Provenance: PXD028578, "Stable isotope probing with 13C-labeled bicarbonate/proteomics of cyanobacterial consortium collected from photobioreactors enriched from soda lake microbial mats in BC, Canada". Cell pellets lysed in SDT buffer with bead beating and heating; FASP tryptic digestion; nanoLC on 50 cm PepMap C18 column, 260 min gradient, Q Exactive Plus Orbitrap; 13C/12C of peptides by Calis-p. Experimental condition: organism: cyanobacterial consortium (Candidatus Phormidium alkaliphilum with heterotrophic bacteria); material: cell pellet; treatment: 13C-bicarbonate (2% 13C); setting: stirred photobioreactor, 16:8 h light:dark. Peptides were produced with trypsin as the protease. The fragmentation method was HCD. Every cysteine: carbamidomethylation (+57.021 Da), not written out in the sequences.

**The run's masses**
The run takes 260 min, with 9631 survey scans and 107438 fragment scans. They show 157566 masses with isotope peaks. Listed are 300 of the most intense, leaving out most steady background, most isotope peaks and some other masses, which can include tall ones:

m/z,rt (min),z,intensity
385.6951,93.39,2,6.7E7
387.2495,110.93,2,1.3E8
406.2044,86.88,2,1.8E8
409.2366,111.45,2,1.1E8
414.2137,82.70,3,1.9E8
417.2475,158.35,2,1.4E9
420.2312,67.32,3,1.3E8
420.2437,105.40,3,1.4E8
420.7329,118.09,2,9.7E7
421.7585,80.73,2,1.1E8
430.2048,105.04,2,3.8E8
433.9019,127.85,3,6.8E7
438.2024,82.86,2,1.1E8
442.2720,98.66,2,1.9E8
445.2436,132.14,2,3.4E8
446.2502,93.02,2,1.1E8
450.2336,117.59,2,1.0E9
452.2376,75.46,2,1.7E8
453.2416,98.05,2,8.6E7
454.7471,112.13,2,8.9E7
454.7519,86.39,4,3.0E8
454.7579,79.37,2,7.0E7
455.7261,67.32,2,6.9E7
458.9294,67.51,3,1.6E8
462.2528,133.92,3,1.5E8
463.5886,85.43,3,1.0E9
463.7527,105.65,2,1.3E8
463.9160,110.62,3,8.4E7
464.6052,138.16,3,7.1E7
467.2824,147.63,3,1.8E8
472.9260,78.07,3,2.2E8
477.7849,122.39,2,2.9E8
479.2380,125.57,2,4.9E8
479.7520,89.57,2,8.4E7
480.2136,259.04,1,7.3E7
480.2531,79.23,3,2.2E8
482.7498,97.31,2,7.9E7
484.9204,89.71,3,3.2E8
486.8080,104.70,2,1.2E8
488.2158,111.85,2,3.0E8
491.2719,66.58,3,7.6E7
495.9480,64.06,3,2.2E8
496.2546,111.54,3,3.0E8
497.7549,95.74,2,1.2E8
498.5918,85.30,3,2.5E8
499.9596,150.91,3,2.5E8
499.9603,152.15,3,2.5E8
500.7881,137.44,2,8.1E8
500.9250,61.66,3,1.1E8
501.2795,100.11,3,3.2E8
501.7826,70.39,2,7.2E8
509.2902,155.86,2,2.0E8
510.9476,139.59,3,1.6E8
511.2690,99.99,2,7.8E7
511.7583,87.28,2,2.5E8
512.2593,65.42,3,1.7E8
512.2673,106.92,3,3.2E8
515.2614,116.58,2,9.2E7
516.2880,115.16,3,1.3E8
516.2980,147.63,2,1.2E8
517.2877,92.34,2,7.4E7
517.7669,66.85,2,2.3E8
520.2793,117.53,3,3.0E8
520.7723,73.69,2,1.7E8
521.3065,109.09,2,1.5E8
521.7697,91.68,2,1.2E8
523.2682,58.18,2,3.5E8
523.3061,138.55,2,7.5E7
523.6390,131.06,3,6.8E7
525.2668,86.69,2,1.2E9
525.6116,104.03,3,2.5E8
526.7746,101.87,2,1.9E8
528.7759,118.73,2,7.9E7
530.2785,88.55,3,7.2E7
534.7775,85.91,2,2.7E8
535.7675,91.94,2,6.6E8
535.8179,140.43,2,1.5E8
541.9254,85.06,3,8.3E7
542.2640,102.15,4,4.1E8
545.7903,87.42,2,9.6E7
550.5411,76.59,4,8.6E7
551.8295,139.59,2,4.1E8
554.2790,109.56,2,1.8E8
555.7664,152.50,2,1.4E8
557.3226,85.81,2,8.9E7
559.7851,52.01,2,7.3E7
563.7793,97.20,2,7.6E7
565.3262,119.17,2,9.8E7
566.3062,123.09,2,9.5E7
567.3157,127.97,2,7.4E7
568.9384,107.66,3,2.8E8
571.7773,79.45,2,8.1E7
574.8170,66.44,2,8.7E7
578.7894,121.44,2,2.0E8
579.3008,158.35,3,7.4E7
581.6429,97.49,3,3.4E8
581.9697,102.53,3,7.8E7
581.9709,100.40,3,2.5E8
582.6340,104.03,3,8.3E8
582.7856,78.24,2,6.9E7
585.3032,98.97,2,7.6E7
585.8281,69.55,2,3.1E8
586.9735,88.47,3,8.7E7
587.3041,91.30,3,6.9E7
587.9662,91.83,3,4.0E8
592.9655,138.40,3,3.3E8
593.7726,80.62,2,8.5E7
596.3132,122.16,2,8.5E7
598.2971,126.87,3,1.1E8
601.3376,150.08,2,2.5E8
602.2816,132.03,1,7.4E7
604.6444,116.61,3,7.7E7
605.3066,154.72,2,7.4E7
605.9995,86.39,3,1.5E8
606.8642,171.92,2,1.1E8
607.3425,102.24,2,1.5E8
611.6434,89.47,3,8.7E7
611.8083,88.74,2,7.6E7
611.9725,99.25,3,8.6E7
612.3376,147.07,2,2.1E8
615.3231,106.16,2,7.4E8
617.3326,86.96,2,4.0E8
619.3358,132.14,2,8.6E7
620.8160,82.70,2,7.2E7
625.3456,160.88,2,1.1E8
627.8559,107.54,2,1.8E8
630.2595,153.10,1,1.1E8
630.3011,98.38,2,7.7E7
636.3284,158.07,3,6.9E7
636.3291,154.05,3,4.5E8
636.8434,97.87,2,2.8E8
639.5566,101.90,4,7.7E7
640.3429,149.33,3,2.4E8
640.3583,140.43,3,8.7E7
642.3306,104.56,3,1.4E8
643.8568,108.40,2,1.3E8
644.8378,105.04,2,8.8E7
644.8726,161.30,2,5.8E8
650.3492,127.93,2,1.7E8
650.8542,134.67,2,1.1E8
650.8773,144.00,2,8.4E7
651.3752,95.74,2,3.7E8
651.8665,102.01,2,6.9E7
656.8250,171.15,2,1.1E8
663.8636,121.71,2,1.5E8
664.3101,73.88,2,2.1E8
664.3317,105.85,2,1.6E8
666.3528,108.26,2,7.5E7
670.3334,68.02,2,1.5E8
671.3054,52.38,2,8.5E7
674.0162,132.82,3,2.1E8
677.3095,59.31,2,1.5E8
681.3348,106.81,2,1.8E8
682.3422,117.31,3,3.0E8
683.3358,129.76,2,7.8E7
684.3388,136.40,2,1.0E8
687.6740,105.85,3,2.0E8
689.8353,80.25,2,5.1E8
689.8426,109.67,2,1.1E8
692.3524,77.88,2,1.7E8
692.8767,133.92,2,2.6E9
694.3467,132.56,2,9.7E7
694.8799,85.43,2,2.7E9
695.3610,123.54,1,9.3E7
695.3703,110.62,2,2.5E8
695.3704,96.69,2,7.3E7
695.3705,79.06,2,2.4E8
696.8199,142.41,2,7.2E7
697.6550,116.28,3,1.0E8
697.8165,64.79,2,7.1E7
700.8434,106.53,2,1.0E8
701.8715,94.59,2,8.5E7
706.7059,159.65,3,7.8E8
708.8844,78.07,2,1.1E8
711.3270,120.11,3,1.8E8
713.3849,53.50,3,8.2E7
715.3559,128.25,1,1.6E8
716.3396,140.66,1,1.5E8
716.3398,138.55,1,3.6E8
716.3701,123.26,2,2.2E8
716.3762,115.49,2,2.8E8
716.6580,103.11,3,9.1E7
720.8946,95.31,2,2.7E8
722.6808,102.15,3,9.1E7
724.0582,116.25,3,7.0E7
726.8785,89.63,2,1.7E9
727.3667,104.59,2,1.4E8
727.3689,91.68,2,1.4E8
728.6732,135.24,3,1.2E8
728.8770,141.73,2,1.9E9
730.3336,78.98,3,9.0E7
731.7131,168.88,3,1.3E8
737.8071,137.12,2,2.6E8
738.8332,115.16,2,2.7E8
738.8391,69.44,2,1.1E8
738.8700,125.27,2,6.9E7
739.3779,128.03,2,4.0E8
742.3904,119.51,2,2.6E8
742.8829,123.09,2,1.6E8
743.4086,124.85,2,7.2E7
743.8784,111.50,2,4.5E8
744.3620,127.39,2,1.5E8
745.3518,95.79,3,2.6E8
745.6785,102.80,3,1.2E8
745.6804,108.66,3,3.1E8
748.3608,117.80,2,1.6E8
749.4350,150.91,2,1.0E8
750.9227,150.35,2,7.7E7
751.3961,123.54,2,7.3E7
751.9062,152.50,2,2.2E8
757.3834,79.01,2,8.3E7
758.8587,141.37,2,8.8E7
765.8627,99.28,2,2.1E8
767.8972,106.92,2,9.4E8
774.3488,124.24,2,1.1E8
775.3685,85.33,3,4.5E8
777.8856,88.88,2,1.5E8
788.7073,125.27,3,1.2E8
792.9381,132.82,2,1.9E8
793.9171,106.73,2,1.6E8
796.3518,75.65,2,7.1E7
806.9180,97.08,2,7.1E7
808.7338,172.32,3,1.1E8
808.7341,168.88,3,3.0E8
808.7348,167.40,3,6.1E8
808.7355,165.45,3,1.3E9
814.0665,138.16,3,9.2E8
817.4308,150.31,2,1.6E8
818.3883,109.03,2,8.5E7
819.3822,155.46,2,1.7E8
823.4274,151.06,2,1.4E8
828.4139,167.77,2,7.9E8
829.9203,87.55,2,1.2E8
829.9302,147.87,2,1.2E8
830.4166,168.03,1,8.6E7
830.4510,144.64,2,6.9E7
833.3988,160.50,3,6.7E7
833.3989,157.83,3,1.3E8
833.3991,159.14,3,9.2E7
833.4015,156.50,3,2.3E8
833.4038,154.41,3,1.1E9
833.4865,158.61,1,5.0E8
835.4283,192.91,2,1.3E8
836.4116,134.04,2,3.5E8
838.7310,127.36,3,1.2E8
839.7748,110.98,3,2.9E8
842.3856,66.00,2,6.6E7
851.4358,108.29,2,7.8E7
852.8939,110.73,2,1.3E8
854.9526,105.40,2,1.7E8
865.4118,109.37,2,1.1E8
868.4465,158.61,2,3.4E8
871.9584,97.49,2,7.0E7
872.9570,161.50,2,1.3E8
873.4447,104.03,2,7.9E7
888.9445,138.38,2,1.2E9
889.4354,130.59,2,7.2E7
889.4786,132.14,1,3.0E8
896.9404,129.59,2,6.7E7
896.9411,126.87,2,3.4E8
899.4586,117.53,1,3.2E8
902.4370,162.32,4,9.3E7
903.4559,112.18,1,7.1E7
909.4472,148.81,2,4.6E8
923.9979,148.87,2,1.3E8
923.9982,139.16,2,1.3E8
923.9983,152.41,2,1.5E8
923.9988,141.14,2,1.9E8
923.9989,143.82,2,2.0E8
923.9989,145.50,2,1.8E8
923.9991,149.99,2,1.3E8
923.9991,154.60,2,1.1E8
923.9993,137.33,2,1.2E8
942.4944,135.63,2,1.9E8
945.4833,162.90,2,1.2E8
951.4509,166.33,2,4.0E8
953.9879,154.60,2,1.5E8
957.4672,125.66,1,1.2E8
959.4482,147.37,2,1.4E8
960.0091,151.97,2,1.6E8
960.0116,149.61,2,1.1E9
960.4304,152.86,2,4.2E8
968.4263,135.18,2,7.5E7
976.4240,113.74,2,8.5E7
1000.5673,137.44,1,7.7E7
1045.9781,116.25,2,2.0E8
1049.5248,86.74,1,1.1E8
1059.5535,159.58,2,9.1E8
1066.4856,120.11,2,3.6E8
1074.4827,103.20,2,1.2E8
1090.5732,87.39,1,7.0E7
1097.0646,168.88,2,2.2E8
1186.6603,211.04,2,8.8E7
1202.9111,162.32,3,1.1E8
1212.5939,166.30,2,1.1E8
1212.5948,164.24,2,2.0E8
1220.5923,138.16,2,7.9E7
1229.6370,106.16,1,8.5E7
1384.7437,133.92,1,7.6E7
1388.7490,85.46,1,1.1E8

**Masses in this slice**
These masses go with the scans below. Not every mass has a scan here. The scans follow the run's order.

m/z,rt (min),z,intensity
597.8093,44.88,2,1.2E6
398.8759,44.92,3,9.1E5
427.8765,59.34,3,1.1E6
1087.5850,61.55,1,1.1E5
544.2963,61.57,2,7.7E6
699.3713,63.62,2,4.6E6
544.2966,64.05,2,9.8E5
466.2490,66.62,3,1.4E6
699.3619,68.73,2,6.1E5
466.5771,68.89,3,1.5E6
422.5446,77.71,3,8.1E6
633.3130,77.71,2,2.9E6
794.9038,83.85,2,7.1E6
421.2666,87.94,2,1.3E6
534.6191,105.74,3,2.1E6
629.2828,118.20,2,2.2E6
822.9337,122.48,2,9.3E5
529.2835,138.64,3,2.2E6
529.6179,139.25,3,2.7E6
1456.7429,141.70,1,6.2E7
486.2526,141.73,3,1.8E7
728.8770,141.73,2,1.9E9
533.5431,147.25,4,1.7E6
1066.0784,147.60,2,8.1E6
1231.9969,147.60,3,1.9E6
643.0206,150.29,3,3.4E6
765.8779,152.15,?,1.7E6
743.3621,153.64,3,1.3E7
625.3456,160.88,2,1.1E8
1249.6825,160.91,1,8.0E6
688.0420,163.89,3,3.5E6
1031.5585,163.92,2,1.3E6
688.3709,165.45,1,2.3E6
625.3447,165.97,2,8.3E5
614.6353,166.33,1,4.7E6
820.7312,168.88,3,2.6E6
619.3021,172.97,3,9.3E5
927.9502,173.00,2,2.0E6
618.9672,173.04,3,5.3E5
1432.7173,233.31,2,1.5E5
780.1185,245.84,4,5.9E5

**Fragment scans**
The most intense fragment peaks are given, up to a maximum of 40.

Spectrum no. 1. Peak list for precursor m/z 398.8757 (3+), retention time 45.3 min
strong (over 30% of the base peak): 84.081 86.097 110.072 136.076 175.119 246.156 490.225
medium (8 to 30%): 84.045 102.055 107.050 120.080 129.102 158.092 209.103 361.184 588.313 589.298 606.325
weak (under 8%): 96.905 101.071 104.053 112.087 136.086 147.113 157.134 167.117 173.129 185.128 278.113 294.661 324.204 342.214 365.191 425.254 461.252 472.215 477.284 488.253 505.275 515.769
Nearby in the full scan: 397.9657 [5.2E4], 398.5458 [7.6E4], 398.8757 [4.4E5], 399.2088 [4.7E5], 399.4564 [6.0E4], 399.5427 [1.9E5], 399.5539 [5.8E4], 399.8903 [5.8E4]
Top hit: KVNYTVEDAR, probability 99%
Fragment annotation: Imm-E-H2O 84.045; Imm-K-NH3 84.081; Imm-E 102.055; Imm-R-NH3 112.087; Imm-Y 136.076; y1-NH3 158.092; y1 175.119; y2 246.156; int NY 278.113; b5-H2O^2+ 294.661; b3-H2O 324.204; b3 342.214; y3 361.184; y4-H2O 472.215; a4 477.284; b4-NH3 488.253; y4 490.225; b4 505.275; b5-H2O 588.313; y5 589.298; b5 606.325

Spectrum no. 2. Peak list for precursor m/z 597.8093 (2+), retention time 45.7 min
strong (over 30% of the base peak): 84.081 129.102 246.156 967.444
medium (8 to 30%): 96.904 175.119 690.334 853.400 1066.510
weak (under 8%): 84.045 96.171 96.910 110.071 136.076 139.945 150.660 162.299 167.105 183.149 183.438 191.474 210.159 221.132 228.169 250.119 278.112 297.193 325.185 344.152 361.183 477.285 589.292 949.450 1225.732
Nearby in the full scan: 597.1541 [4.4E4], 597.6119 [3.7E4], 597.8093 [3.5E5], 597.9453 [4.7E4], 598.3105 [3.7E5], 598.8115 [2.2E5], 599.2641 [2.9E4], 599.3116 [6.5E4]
The same neutral mass as scan 1, at another charge and at about the same time. Shared peaks include scan 1's y1, y2, y3 and y5.
Top hit: KVNYTVEDAR, probability 99%
Fragment annotation: Imm-E-H2O 84.045; Imm-K-NH3 84.081; Imm-Y 136.076; y1 175.119; b2-H2O 210.159; b2 228.169; y2 246.156; int NY-CO 250.119; int NY 278.112; b3-NH3 325.185; y3-NH3 344.152; y3 361.183; y5 589.292; y6 690.334; y7 853.400; b8 949.450; y8 967.444; y9 1066.510

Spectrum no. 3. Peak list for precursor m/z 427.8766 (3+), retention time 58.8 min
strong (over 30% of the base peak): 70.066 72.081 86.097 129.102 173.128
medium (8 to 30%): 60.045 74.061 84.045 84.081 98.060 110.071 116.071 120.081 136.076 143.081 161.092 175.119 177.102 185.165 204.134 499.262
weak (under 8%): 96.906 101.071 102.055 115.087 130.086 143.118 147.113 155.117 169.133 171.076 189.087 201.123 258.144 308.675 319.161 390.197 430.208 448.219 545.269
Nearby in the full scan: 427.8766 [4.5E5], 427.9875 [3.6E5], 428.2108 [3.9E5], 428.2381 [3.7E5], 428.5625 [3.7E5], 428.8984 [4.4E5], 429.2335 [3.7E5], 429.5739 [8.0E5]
Top hit: GFKDPVTM[Oxidation]ADGK, probability 99%
Fragment annotation: Imm-P 70.066; Imm-V 72.081; y1^2+ 74.061; Imm-K-NH3 84.081; Imm-F 120.081; y1-H2O 129.102; y1-NH3 130.086; y1 147.113; int VT-CO 173.128; a2 177.102; int VT 201.123; y2 204.134; y3 319.161; y4 390.197; b4-H2O 430.208; b4 448.219; b5 545.269

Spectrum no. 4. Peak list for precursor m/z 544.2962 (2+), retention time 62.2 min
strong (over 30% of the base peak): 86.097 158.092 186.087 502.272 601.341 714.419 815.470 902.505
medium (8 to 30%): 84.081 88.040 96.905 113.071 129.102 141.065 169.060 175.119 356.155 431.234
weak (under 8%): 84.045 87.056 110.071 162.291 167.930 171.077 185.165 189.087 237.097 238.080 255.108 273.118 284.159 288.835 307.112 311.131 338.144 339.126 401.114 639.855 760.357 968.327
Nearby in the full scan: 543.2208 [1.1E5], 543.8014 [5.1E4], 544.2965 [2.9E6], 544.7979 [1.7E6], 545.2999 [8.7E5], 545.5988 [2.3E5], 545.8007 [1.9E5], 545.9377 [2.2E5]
Top hit: NASTIVANAAR, probability 99%
Fragment annotation: Imm-L/I 86.097; a1 87.056; a2 158.092; b2-NH3 169.060; int ST-H2O 171.077; y1 175.119; b2 186.087; int ST 189.087; b3-H2O 255.108; b3 273.118; b4-H2O 356.155; y4 431.234; y5 502.272; y6 601.341; y7 714.419; y8 815.470; y9 902.505

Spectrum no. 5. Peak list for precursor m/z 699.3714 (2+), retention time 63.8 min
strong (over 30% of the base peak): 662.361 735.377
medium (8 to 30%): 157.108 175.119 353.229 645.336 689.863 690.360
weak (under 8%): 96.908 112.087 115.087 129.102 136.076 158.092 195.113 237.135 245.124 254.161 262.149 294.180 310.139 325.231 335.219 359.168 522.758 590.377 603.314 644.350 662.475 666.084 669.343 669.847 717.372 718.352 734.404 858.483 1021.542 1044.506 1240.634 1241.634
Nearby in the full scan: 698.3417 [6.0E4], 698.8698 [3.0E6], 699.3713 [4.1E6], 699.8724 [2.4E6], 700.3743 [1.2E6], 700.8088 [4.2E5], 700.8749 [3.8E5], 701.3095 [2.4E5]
Top hit: RPVPPDPVYNSR via the M+1 peak, probability 99%
Fragment annotation: Imm-R-NH3 112.087; Imm-Y 136.076; y1-H2O 157.108; y1-NH3 158.092; y1 175.119; int PP 195.113; b2-NH3 237.135; y2-NH3 245.124; b2 254.161; y2 262.149; int PVP 294.180; int PPD 310.139; a3 325.231; b3-H2O 335.219; b3 353.229; y3-NH3 359.168; y9^2+ 522.758; int PVPPDP 603.314; b6-H2O 644.350; b6-NH3 645.336; b6 662.361; precursor-H2O^2+ 689.863; precursor-NH3^2+ 690.360; y6-H2O 717.372; y6-NH3 718.352; y6 735.377; b8 858.483; b9 1021.542; y9 1044.506; y11 1240.634; y11 isotope 1241.634

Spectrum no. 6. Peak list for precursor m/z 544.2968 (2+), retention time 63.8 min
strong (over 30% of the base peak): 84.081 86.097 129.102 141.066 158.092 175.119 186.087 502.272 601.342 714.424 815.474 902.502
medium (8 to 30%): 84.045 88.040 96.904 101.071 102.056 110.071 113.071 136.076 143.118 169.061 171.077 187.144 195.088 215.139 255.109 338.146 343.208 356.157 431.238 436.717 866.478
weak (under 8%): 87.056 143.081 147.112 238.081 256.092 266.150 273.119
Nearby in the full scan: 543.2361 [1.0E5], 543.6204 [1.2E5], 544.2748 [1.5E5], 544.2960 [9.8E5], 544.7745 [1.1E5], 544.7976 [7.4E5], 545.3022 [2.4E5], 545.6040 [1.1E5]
The same precursor as scan 4, but 2 min later. Recurring here: that scan's b3, y1, y4, y5, y6, y7, y8 and y9.
Top hit: NASTIVANAAR, probability 99%
Fragment annotation: Imm-L/I 86.097; a1 87.056; int AA 143.081; a2 158.092; b2-NH3 169.061; y1 175.119; b2 186.087; int TI-CO 187.144; int TI 215.139; b3-H2O 255.109; b3-NH3 256.092; b3 273.119; b4-H2O 356.157; y4 431.238; y5 502.272; y6 601.342; y7 714.424; y8 815.474; y9 902.502

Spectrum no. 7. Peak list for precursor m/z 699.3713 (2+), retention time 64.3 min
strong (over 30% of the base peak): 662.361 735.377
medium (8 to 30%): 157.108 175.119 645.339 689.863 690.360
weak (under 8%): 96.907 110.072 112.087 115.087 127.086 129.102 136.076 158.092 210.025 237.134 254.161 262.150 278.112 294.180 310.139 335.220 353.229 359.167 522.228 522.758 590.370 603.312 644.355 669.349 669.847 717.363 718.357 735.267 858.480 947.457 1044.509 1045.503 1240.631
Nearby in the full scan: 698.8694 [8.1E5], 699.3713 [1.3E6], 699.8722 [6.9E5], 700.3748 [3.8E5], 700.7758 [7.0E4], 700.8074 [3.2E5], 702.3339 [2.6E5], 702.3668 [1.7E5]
Top hit: RPVPPDPVYNSR via the M+1 peak, probability 99%
Fragment annotation: Imm-R-NH3 112.087; Imm-Y 136.076; y1-H2O 157.108; y1-NH3 158.092; y1 175.119; b2-NH3 237.134; b2 254.161; y2 262.150; int YN 278.112; int PVP 294.180; int PPD 310.139; b3-H2O 335.220; b3 353.229; y3-NH3 359.167; y4-NH3 522.228; y9^2+ 522.758; int PVPPDP 603.312; b6-H2O 644.355; b6-NH3 645.339; b6 662.361; precursor-H2O^2+ 689.863; precursor-NH3^2+ 690.360; y6-H2O 717.363; y6-NH3 718.357; y6 735.377; b8 858.480; y8 947.457; y9 1044.509; y11 1240.631

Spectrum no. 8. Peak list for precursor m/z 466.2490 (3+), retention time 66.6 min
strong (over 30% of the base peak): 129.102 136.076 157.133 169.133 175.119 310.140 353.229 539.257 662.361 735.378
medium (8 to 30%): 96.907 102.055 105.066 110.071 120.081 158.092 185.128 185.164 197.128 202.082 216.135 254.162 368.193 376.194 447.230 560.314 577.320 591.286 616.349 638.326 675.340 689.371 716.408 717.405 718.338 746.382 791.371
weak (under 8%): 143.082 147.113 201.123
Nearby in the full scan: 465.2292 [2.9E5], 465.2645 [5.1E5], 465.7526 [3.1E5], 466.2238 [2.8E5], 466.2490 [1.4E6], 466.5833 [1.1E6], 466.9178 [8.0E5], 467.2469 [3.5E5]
Top hit: RPVPPDPVYNSR, probability 99%
Fragment annotation: Imm-Y 136.076; y1-NH3 158.092; int PV-CO 169.133; y1 175.119; int PV 197.128; int NS 202.082; b2 254.162; int PPD 310.140; b3 353.229; y6^2+ 368.193; y3 376.194; y4 539.257; y5 638.326; b6 662.361; y6 735.378

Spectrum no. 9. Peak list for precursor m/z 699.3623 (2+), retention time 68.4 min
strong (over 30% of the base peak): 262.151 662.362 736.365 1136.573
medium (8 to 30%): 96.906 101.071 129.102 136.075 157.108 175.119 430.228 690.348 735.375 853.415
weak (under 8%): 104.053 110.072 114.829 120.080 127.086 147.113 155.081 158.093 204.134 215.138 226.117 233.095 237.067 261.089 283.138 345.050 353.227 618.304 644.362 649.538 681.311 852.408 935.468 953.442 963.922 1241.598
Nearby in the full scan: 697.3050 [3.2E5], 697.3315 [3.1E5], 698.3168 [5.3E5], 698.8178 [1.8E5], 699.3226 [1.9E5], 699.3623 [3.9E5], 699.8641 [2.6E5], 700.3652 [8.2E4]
Against scan 8, this peptide measures about 0.98 Da heavier. Recurring here: that scan's b3, b6 and y1. Shifted by that mass: that scan's y6 to 736.365.
Top hit: RPVPPDPVYN[Deamidated]SR, probability 85%
Fragment annotation: Imm-Y 136.075; y1-H2O 157.108; y1-NH3 158.093; y1 175.119; y2 262.151; b3 353.227; b6 662.362; y6 736.365; b10 1136.573

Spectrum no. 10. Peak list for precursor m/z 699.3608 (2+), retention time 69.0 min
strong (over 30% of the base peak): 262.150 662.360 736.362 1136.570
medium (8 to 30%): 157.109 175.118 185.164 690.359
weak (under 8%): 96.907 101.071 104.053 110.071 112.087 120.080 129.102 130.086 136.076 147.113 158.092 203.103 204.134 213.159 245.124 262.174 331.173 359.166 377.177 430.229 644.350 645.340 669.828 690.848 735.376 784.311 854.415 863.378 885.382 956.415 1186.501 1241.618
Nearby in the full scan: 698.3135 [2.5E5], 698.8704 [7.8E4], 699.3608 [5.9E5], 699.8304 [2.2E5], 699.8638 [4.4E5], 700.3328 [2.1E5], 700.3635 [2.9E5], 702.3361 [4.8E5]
The same precursor as scan 9. Shared peaks include that scan's b6, b10, y1, y2 and y6.
Top hit: RPVPPDPVYN[Deamidated]SR, probability 85%
Fragment annotation: Imm-R-NH3 112.087; Imm-Y 136.076; y1-H2O 157.109; y1-NH3 158.092; y1 175.118; y2-NH3 245.124; y2 262.150; y3-H2O 359.166; y3 377.177; b6-H2O 644.350; b6-NH3 645.340; b6 662.360; precursor-H2O^2+ 690.359; precursor-NH3^2+ 690.848; y6 736.362; b10 1136.570; y11 1241.618

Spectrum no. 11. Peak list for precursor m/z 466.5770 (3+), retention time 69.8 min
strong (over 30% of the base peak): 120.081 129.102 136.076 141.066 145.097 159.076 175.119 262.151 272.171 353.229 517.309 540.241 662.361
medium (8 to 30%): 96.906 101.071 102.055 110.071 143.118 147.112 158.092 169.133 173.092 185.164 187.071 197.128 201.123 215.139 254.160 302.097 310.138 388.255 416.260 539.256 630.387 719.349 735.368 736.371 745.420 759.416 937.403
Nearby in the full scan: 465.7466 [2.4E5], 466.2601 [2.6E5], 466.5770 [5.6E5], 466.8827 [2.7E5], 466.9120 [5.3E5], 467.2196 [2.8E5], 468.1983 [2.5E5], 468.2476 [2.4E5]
The same neutral mass as scan 9, at another charge. The peaks in common include scan 9's b3, b6, y1 and y2.
Top hit: RPVPPDPVYN[Deamidated]SR, probability 99%
Fragment annotation: Imm-Y 136.076; y1-NH3 158.092; y1 175.119; b2 254.160; y2 262.151; int PPD 310.138; b3 353.229; y4 540.241; b6 662.361; b7 759.416

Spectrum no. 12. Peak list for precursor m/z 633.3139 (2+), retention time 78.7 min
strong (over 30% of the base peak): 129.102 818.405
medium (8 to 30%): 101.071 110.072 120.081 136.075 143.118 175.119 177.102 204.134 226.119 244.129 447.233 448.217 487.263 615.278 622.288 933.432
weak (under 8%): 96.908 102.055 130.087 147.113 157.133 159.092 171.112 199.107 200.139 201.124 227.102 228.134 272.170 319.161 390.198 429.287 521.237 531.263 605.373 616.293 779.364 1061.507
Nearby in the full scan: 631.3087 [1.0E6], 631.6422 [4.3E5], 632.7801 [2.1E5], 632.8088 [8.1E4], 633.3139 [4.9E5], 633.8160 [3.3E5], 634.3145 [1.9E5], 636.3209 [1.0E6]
Relative to scan 3, the neutral mass is about 15.99 Da lighter. The peaks in common include that scan's b4, y1, y2, y3 and y4.
Top hit: GFKDPVTMADGK, probability 99%
Fragment annotation: Imm-F 120.081; y1-H2O 129.102; y1-NH3 130.087; y1 147.113; a2 177.102; y2 204.134; y3 319.161; y4 390.198; b4 448.217; y5 521.237; y10^2+ 531.263; int PVTMAD 615.278; y6 622.288; y8 818.405; y9 933.432

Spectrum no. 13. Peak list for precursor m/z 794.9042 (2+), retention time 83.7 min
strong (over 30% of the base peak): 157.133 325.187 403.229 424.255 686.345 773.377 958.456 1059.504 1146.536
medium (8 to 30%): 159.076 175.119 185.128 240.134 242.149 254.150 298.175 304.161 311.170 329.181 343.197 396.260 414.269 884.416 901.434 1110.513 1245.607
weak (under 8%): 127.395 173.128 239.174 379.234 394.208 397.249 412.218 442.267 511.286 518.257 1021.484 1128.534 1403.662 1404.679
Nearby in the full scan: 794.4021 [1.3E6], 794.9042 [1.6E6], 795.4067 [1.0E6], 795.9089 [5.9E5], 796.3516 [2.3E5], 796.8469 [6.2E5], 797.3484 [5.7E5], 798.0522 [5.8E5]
Top hit: unidentified

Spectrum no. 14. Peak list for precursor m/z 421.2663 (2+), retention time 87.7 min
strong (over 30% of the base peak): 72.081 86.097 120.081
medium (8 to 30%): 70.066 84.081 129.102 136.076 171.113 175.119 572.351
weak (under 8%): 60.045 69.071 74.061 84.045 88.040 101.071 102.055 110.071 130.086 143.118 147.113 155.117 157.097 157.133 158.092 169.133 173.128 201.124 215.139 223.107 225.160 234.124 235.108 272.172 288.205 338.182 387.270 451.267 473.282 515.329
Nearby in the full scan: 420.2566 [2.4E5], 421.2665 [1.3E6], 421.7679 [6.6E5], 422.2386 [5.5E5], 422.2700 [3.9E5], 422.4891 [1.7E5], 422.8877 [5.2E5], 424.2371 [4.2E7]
Top hit: IGVGQVIR, probability 99%
Fragment annotation: Imm-V 72.081; Imm-Q-NH3 84.045; Imm-L/I 86.097; Imm-Q 101.071; int GV-CO 129.102; a2 143.118; int GV 157.097; y1-NH3 158.092; b2 171.113; y1 175.119; y2 288.205; y3 387.270; y4 515.329; y5 572.351

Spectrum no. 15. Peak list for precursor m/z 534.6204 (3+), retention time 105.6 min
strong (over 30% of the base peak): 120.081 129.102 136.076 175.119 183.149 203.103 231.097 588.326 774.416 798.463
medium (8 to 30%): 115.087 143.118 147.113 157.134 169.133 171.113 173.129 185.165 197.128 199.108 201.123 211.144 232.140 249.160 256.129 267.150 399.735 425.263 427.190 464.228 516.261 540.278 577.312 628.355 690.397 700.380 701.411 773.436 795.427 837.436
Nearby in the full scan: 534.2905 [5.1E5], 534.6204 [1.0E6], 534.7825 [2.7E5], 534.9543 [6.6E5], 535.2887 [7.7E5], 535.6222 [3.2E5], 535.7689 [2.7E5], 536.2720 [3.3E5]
Top hit: LPTNNYTPIYHLR, probability 99%
Fragment annotation: Imm-Y 136.076; int PT-CO 171.113; y1 175.119; a2 183.149; int PT 199.108; b2 211.144; y6^2+ 399.735; y3 425.263; b5 540.278; y4 588.326; y5 701.411; y6 798.463

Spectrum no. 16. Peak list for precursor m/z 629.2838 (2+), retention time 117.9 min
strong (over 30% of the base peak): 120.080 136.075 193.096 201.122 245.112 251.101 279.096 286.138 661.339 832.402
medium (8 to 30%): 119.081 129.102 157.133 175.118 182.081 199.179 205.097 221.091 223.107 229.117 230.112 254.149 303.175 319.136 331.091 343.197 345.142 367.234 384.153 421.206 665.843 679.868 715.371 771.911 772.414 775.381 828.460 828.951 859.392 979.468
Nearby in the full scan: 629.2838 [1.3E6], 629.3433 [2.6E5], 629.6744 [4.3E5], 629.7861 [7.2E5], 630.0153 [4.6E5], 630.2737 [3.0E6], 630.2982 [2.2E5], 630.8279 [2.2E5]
Top hit: DYFGNPNFAGR, probability 99%
Fragment annotation: Imm-F 120.080; Imm-Y 136.075; y1 175.118; int FG 205.097; a2 251.101; b2 279.096; y3 303.175; int FGN 319.136; y6 661.339; y7 775.381; y8 832.402; y9 979.468

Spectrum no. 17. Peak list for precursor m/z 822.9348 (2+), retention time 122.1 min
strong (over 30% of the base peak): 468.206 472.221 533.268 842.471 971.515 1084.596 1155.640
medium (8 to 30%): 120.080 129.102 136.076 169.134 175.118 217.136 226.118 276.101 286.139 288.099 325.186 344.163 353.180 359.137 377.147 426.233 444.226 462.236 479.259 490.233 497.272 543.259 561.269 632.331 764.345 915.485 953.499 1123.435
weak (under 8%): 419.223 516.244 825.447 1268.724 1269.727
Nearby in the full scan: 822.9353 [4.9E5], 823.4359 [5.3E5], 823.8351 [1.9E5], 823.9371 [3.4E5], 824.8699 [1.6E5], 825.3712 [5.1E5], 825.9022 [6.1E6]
Top hit: AGM[Oxidation]TLAIEPIVNQGSK, probability 99%
Fragment annotation: y1-H2O 129.102; b3 276.101; b4-H2O 359.137; b4 377.147; y4 419.223; b5-CH4SO 426.233; a5 462.236; b5-H2O 472.221; b5 490.233; b6-CH4SO 497.272; y5-NH3 516.244; y5 533.268; b6-H2O 543.259; b6 561.269; y6 632.331; y8-NH3 825.447; y8 842.471; y9-H2O 953.499; y9 971.515; y10 1084.596; y11 1155.640; y12 1268.724; y12 isotope 1269.727

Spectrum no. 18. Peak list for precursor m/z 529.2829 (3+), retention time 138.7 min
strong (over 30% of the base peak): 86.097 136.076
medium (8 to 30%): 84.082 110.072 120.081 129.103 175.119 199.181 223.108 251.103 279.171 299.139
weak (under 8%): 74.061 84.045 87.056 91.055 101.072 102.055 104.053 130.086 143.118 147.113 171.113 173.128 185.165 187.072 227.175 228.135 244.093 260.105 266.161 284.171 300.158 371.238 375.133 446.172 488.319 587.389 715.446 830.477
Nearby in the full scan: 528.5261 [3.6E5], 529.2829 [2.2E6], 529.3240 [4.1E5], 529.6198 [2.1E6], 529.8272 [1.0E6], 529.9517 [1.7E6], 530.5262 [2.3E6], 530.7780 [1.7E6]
Top hit: YYGELAHLLLEHK, probability 60%
Fragment annotation: y1^2+ 74.061; Imm-E-H2O 84.045; Imm-K-NH3 84.082; Imm-L/I 86.097; Imm-E 102.055; Imm-H 110.072; y1-H2O 129.103; y1-NH3 130.086; Imm-Y 136.076; y1 147.113; int GE 187.072; y2-H2O 266.161; y2 284.171; a2 299.139; int GEL 300.158
Likely also present: LLDQVSILR [z=2] - y1 175.119; b2 227.175; y4 488.319; y5 587.389; y6 715.446; y7 830.477

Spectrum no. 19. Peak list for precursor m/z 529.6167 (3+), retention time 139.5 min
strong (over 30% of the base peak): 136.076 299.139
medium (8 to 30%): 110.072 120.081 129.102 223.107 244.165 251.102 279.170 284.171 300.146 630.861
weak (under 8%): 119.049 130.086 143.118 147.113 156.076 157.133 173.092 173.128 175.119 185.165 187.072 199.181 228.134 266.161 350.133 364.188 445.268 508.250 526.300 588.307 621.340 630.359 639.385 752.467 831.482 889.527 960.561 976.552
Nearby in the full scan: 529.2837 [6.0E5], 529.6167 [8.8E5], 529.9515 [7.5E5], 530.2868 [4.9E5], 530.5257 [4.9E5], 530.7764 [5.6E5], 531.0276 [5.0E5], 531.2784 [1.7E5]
Top hit: YYGELAHLLLEHK via the M+1 peak, probability 99%
Fragment annotation: Imm-H 110.072; y1-H2O 129.102; y1-NH3 130.086; Imm-Y 136.076; y1 147.113; int GE 187.072; y2-H2O 266.161; y2 284.171; a2 299.139; int YGE 350.133; y7^2+ 445.268; y4 526.300; y11^2+ 630.359; y11^2+ isotope 630.861; y5 639.385; y6 752.467; y7 889.527; y8 960.561

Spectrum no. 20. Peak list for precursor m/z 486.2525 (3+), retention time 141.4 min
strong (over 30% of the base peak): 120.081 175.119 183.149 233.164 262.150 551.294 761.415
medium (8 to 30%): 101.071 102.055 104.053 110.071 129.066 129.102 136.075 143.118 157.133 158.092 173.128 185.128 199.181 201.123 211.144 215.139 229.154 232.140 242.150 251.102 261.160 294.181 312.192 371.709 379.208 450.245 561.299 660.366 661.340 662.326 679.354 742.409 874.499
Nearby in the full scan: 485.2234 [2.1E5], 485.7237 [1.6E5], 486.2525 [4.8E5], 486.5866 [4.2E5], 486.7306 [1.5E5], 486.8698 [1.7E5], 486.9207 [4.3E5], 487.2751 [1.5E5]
Top hit: FLSSTEIQTAFGR, probability 99%
Fragment annotation: Imm-Q 101.071; Imm-E 102.055; Imm-F 120.081; y1-NH3 158.092; y1 175.119; y2 232.140; a2 233.164; b2 261.160; y3 379.208; y4 450.245; y5 551.294; y6-H2O 661.340; y6-NH3 662.326; y6 679.354

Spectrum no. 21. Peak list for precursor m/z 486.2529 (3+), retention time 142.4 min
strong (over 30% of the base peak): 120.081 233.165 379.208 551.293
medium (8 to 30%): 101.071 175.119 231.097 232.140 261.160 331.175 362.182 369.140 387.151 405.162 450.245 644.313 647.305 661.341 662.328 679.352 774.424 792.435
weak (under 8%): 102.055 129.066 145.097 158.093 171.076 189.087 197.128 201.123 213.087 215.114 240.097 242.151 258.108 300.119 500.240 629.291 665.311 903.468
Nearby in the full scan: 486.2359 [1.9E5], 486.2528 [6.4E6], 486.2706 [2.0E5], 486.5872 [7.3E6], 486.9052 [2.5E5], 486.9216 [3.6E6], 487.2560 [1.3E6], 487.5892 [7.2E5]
The same precursor as scan 20. The peaks in common include scan 20's b2, y1, y2, y3, y4, y5 and y6.
Top hit: FLSSTEIQTAFGR, probability 99%
Fragment annotation: Imm-Q 101.071; Imm-E 102.055; Imm-F 120.081; y1-NH3 158.093; int ST-H2O 171.076; y1 175.119; int ST 189.087; int LS 201.123; int TE-H2O 213.087; y2-NH3 215.114; int TE 231.097; y2 232.140; a2 233.165; int IQ 242.151; b2 261.160; y6-H2O^2+ 331.175; y3-NH3 362.182; y3 379.208; int SSTE 405.162; y4 450.245; y5 551.293; b6-H2O 647.305; y6-H2O 661.341; y6-NH3 662.328; b6 665.311; y6 679.352; y7-H2O 774.424; y7 792.435; y8-H2O 903.468

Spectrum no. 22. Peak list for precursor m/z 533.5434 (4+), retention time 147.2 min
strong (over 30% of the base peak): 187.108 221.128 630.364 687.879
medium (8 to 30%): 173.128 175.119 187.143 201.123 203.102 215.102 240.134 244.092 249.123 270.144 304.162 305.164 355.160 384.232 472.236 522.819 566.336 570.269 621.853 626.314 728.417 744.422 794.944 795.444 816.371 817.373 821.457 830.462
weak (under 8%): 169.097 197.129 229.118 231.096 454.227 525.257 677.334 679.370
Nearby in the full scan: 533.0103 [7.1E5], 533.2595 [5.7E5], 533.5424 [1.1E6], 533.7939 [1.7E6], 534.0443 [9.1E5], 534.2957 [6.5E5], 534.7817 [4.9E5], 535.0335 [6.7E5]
Top hit: no peptide assigned

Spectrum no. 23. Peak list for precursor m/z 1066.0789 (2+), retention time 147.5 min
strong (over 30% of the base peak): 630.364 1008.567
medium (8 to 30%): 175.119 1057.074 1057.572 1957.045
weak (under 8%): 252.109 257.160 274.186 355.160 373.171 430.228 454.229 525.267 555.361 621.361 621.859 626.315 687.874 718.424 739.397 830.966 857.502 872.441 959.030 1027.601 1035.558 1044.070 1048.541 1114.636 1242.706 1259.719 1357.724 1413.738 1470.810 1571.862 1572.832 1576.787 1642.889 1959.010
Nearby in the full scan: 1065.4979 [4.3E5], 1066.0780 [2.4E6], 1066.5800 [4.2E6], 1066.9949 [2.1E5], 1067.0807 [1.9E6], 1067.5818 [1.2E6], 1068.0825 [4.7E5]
Top hit: unidentified

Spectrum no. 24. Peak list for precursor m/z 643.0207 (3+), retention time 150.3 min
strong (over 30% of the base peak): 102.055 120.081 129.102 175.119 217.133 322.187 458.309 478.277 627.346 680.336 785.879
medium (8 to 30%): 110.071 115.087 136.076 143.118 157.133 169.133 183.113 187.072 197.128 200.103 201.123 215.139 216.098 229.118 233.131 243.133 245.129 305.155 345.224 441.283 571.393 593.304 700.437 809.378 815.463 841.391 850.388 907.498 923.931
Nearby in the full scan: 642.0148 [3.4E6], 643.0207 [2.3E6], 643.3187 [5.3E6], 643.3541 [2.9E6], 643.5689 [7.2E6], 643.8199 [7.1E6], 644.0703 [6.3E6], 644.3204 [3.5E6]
Top hit: LDTSRLPVTEDEIAVLR, probability 90%
Fragment annotation: Imm-E 102.055; y1 175.119; a2 201.123; b2 229.118; y4-NH3 441.283; y4 458.309; y5 571.393; y6 700.437; y7 815.463
Likely also present: KAQLGEPFEFDRETLESDGVFR [z=4] - y2 322.187; y4 478.277; y5 593.304; b6 627.346; y6 680.336; y7 809.378

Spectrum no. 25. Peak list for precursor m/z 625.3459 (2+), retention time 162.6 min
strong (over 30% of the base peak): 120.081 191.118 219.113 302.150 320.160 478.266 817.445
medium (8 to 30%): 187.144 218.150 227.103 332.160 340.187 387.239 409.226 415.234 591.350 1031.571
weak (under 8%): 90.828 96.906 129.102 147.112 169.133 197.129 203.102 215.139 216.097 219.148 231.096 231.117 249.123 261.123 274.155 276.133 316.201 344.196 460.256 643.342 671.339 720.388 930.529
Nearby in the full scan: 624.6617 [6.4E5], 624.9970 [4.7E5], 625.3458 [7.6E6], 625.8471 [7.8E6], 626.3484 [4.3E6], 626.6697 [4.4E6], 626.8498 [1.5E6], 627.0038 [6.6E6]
Top hit: AFTLPELPYAK, probability 99%
Fragment annotation: Imm-F 120.081; y1-H2O 129.102; y1 147.112; int TL-CO 187.144; a2 191.118; int TL-H2O 197.129; int TL 215.139; y2 218.150; b2 219.113; int PE 227.103; int FT 249.123; int PY 261.123; b3-H2O 302.150; b3 320.160; int PYA 332.160; int LPE 340.187; y7^2+ 409.226; b4-H2O 415.234; y4-H2O 460.256; y4 478.266; y5 591.350; int PELPYA 671.339; y6 720.388; y7 817.445; y8 930.529; y9 1031.571

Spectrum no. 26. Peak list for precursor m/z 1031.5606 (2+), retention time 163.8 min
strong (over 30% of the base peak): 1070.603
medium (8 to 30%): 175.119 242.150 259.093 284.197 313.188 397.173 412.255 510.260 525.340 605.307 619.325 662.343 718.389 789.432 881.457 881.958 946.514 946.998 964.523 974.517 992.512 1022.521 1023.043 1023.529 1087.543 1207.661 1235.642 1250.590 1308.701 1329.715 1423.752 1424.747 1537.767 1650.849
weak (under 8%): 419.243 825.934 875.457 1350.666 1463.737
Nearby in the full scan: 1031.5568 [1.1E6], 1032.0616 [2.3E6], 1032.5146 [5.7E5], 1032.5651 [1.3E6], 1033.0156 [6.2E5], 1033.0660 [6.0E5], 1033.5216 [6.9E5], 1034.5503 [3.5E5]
Top hit: VAIQLNDTHPAIAVAELMR, probability 99%
Fragment annotation: y1 175.119; int IQ 242.150; b3 284.197; int AIQ 313.188; b4 412.255; y3 419.243; b5 525.340; y5 619.325; y6 718.389; y7 789.432; y15^2+ 825.934; y16-NH3^2+ 881.457; y16-NH3^2+ isotope 881.958; y17^2+ 946.514; a9 964.523; b9-H2O 974.517; b9 992.512; precursor-NH3^2+ 1023.043; y10 1070.603; y11 1207.661; y12 1308.701; y13 1423.752; y13 isotope 1424.747; y14 1537.767; y15 1650.849

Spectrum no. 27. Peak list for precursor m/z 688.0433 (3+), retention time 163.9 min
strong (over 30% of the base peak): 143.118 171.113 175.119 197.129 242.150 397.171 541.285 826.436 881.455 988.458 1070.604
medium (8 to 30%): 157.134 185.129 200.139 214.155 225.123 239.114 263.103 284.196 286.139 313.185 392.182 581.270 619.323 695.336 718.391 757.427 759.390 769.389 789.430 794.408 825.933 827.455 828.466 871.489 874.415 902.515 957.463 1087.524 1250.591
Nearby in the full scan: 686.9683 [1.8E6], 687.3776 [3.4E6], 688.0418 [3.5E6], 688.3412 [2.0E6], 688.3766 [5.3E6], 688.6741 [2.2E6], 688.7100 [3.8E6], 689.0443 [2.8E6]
Same neutral mass as scan 26, at another charge and at about the same time. Shared peaks include that scan's b3, y1, y5, y6, y7, y10 and y15^2+.
Top hit: VAIQLNDTHPAIAVAELMR, probability 99%
Fragment annotation: a2 143.118; b2 171.113; y1 175.119; int AVA 242.150; b3 284.196; int AIQ 313.185; y5 619.323; y6 718.391; y14^2+ 769.389; y7 789.430; y15^2+ 825.933; y15^2+ isotope 826.436; y16-NH3^2+ 881.455; y8 902.515; y10 1070.604

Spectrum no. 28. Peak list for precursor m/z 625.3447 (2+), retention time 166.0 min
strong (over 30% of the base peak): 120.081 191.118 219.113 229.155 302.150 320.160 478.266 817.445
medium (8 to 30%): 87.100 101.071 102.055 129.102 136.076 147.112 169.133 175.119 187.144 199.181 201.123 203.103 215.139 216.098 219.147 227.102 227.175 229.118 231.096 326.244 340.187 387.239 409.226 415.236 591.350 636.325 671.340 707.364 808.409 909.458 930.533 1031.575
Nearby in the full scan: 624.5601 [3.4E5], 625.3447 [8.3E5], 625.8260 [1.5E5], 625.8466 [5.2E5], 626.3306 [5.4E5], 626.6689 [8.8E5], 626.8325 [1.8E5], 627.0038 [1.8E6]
Same precursor as scan 25, but 3 min later. Recurring here: scan 25's b3, y1, y4, y5, y7, y7^2+, y8 and y9.
Top hit: AFTLPELPYAK, probability 99%
Fragment annotation: Imm-E 102.055; Imm-F 120.081; y1-H2O 129.102; Imm-Y 136.076; y1 147.112; int TL-CO 187.144; a2 191.118; y2-NH3 201.123; int TL 215.139; b2 219.113; int PE 227.102; b3-H2O 302.150; b3 320.160; int LPE 340.187; y7^2+ 409.226; b4-H2O 415.236; y4 478.266; y5 591.350; int PELPYA 671.340; y7 817.445; y8 930.533; y9 1031.575

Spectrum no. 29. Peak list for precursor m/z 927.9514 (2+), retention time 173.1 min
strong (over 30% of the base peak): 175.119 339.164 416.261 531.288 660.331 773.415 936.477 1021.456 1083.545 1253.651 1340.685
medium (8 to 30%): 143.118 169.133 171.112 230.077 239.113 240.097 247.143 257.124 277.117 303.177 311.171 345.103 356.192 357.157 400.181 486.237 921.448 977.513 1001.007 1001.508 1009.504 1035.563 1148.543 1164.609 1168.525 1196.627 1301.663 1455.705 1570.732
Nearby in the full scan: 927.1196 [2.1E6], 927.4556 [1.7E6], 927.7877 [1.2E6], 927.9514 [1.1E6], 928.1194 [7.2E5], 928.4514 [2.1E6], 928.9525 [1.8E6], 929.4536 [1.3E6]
Top hit: VANDDSGLFYLEDLQR, probability 99%
Fragment annotation: a2 143.118; b2 171.112; y1 175.119; int ND 230.077; y2 303.177; int NDD 345.103; b4 400.181; y3 416.261; y4 531.288; y5 660.331; y6 773.415; y7 936.477; y8 1083.545; y9 1196.627; y10 1253.651; y11 1340.685; y12 1455.705; y13 1570.732

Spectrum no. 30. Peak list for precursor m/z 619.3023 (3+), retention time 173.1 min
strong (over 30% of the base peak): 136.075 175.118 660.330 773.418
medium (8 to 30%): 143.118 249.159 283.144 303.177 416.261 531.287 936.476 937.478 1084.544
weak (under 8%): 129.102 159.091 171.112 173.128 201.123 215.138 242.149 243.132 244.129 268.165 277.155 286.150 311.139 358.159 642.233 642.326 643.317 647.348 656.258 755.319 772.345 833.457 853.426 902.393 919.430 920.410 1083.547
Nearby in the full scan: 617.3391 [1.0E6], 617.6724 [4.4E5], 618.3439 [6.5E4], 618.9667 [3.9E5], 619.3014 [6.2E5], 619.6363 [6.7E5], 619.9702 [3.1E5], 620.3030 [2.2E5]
Top hit: VANDDSGLFYLEDLQR via the M+1 peak, probability 99%
Fragment annotation: Imm-Y 136.075; a2 143.118; b2 171.112; y1 175.118; int LE-CO 215.138; int LQ 242.149; int LE 243.132; int YL-CO 249.159; int YL 277.155; int FY-CO 283.144; y2-NH3 286.150; y2 303.177; int FY 311.139; int LED 358.159; y3 416.261; y4 531.287; b7-NH3 642.233; y5 660.330; b8-NH3 755.319; b8 772.345; y6 773.418; b9-NH3 902.393; y7 936.476; y7 isotope 937.478; y8 1083.547; y8 isotope 1084.544

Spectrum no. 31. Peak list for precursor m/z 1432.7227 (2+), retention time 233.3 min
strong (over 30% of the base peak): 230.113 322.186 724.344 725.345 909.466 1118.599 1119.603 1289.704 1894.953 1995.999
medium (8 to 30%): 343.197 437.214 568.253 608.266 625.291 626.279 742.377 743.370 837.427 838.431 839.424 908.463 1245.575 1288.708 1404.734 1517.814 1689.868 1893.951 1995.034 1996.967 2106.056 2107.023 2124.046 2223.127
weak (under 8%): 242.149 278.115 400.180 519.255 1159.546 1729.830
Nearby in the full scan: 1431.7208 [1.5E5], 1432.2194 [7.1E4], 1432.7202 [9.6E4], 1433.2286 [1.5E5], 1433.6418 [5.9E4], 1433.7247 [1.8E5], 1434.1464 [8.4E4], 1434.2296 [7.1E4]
Top hit: TQLNDAVQTGFGDLDGLPIALGVMDFR via the M+1 peak, probability 90%
Fragment annotation: b2 230.113; int QL 242.149; y2 322.186; b3 343.197; int NDAV 400.180; y3 437.214; y4 568.253; b6-H2O 625.291; b6-NH3 626.279; y6 724.344; b7-NH3 725.345; b7 742.377; y7 837.427; y7 isotope 838.431; y8 908.463; y17-H2O^2+ 909.466; y10 1118.599; y10 isotope 1119.603; y12 1288.708; y12 isotope 1289.704

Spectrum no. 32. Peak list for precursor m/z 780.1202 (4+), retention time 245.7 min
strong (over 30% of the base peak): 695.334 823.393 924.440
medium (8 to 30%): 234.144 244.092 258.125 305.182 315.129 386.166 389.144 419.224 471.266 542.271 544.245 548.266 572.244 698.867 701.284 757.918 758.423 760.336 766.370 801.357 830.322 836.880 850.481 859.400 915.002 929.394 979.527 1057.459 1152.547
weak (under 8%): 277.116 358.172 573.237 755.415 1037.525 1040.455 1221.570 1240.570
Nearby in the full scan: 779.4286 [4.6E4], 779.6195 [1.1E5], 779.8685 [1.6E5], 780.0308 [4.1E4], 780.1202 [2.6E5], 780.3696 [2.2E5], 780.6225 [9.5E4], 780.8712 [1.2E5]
Top hit: AGTDAWEEVQKGFEAAWSDLTGAFENASK via the M+2 peak, probability 85%
Fragment annotation: y2 234.144; int EN 244.092; int AW 258.125; int FE 277.116; y3 305.182; int ENA 315.129; int WSD 389.144; y4 419.224; y5 548.266; y6 695.334; y7 766.370; b15-H2O^2+ 801.357; y8 823.393; b16-H2O^2+ 836.880; y9 924.440; y10 1037.525; y11 1152.547; y12-H2O 1221.570

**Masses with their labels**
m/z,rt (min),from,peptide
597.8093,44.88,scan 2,KVNYTVEDAR
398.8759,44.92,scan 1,KVNYTVEDAR
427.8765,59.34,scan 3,GFKDPVTM[Oxidation]ADGK
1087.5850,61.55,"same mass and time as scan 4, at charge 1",NASTIVANAAR
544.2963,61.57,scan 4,NASTIVANAAR
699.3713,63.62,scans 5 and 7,RPVPPDPVYNSR via the M+1 peak
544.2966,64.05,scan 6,NASTIVANAAR
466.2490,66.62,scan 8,RPVPPDPVYNSR
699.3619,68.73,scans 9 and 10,RPVPPDPVYN[Deamidated]SR
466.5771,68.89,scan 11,RPVPPDPVYN[Deamidated]SR
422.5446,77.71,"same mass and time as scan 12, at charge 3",GFKDPVTMADGK
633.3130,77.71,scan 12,GFKDPVTMADGK
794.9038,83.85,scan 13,unassigned
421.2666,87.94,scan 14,IGVGQVIR
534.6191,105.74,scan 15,LPTNNYTPIYHLR
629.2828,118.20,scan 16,DYFGNPNFAGR
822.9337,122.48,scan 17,AGM[Oxidation]TLAIEPIVNQGSK
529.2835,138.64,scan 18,YYGELAHLLLEHK (uncertain)
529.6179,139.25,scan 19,YYGELAHLLLEHK via the M+1 peak
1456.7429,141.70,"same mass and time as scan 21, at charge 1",FLSSTEIQTAFGR
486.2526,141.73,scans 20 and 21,FLSSTEIQTAFGR
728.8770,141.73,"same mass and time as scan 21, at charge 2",FLSSTEIQTAFGR
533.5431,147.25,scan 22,unassigned
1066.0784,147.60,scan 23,unassigned
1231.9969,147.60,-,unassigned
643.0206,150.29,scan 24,LDTSRLPVTEDEIAVLR
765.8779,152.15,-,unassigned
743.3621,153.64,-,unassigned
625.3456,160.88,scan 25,AFTLPELPYAK
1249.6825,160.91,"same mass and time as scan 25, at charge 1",AFTLPELPYAK
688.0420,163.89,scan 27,VAIQLNDTHPAIAVAELMR
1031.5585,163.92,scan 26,VAIQLNDTHPAIAVAELMR
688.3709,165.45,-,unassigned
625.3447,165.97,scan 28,AFTLPELPYAK
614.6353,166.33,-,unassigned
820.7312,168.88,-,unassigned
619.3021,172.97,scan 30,VANDDSGLFYLEDLQR via the M+1 peak
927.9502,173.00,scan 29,VANDDSGLFYLEDLQR
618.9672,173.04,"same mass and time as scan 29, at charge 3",VANDDSGLFYLEDLQR
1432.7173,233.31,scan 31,TQLNDAVQTGFGDLDGLPIALGVMDFR via the M+1 peak
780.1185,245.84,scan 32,AGTDAWEEVQKGFEAAWSDLTGAFENASK via the M+2 peak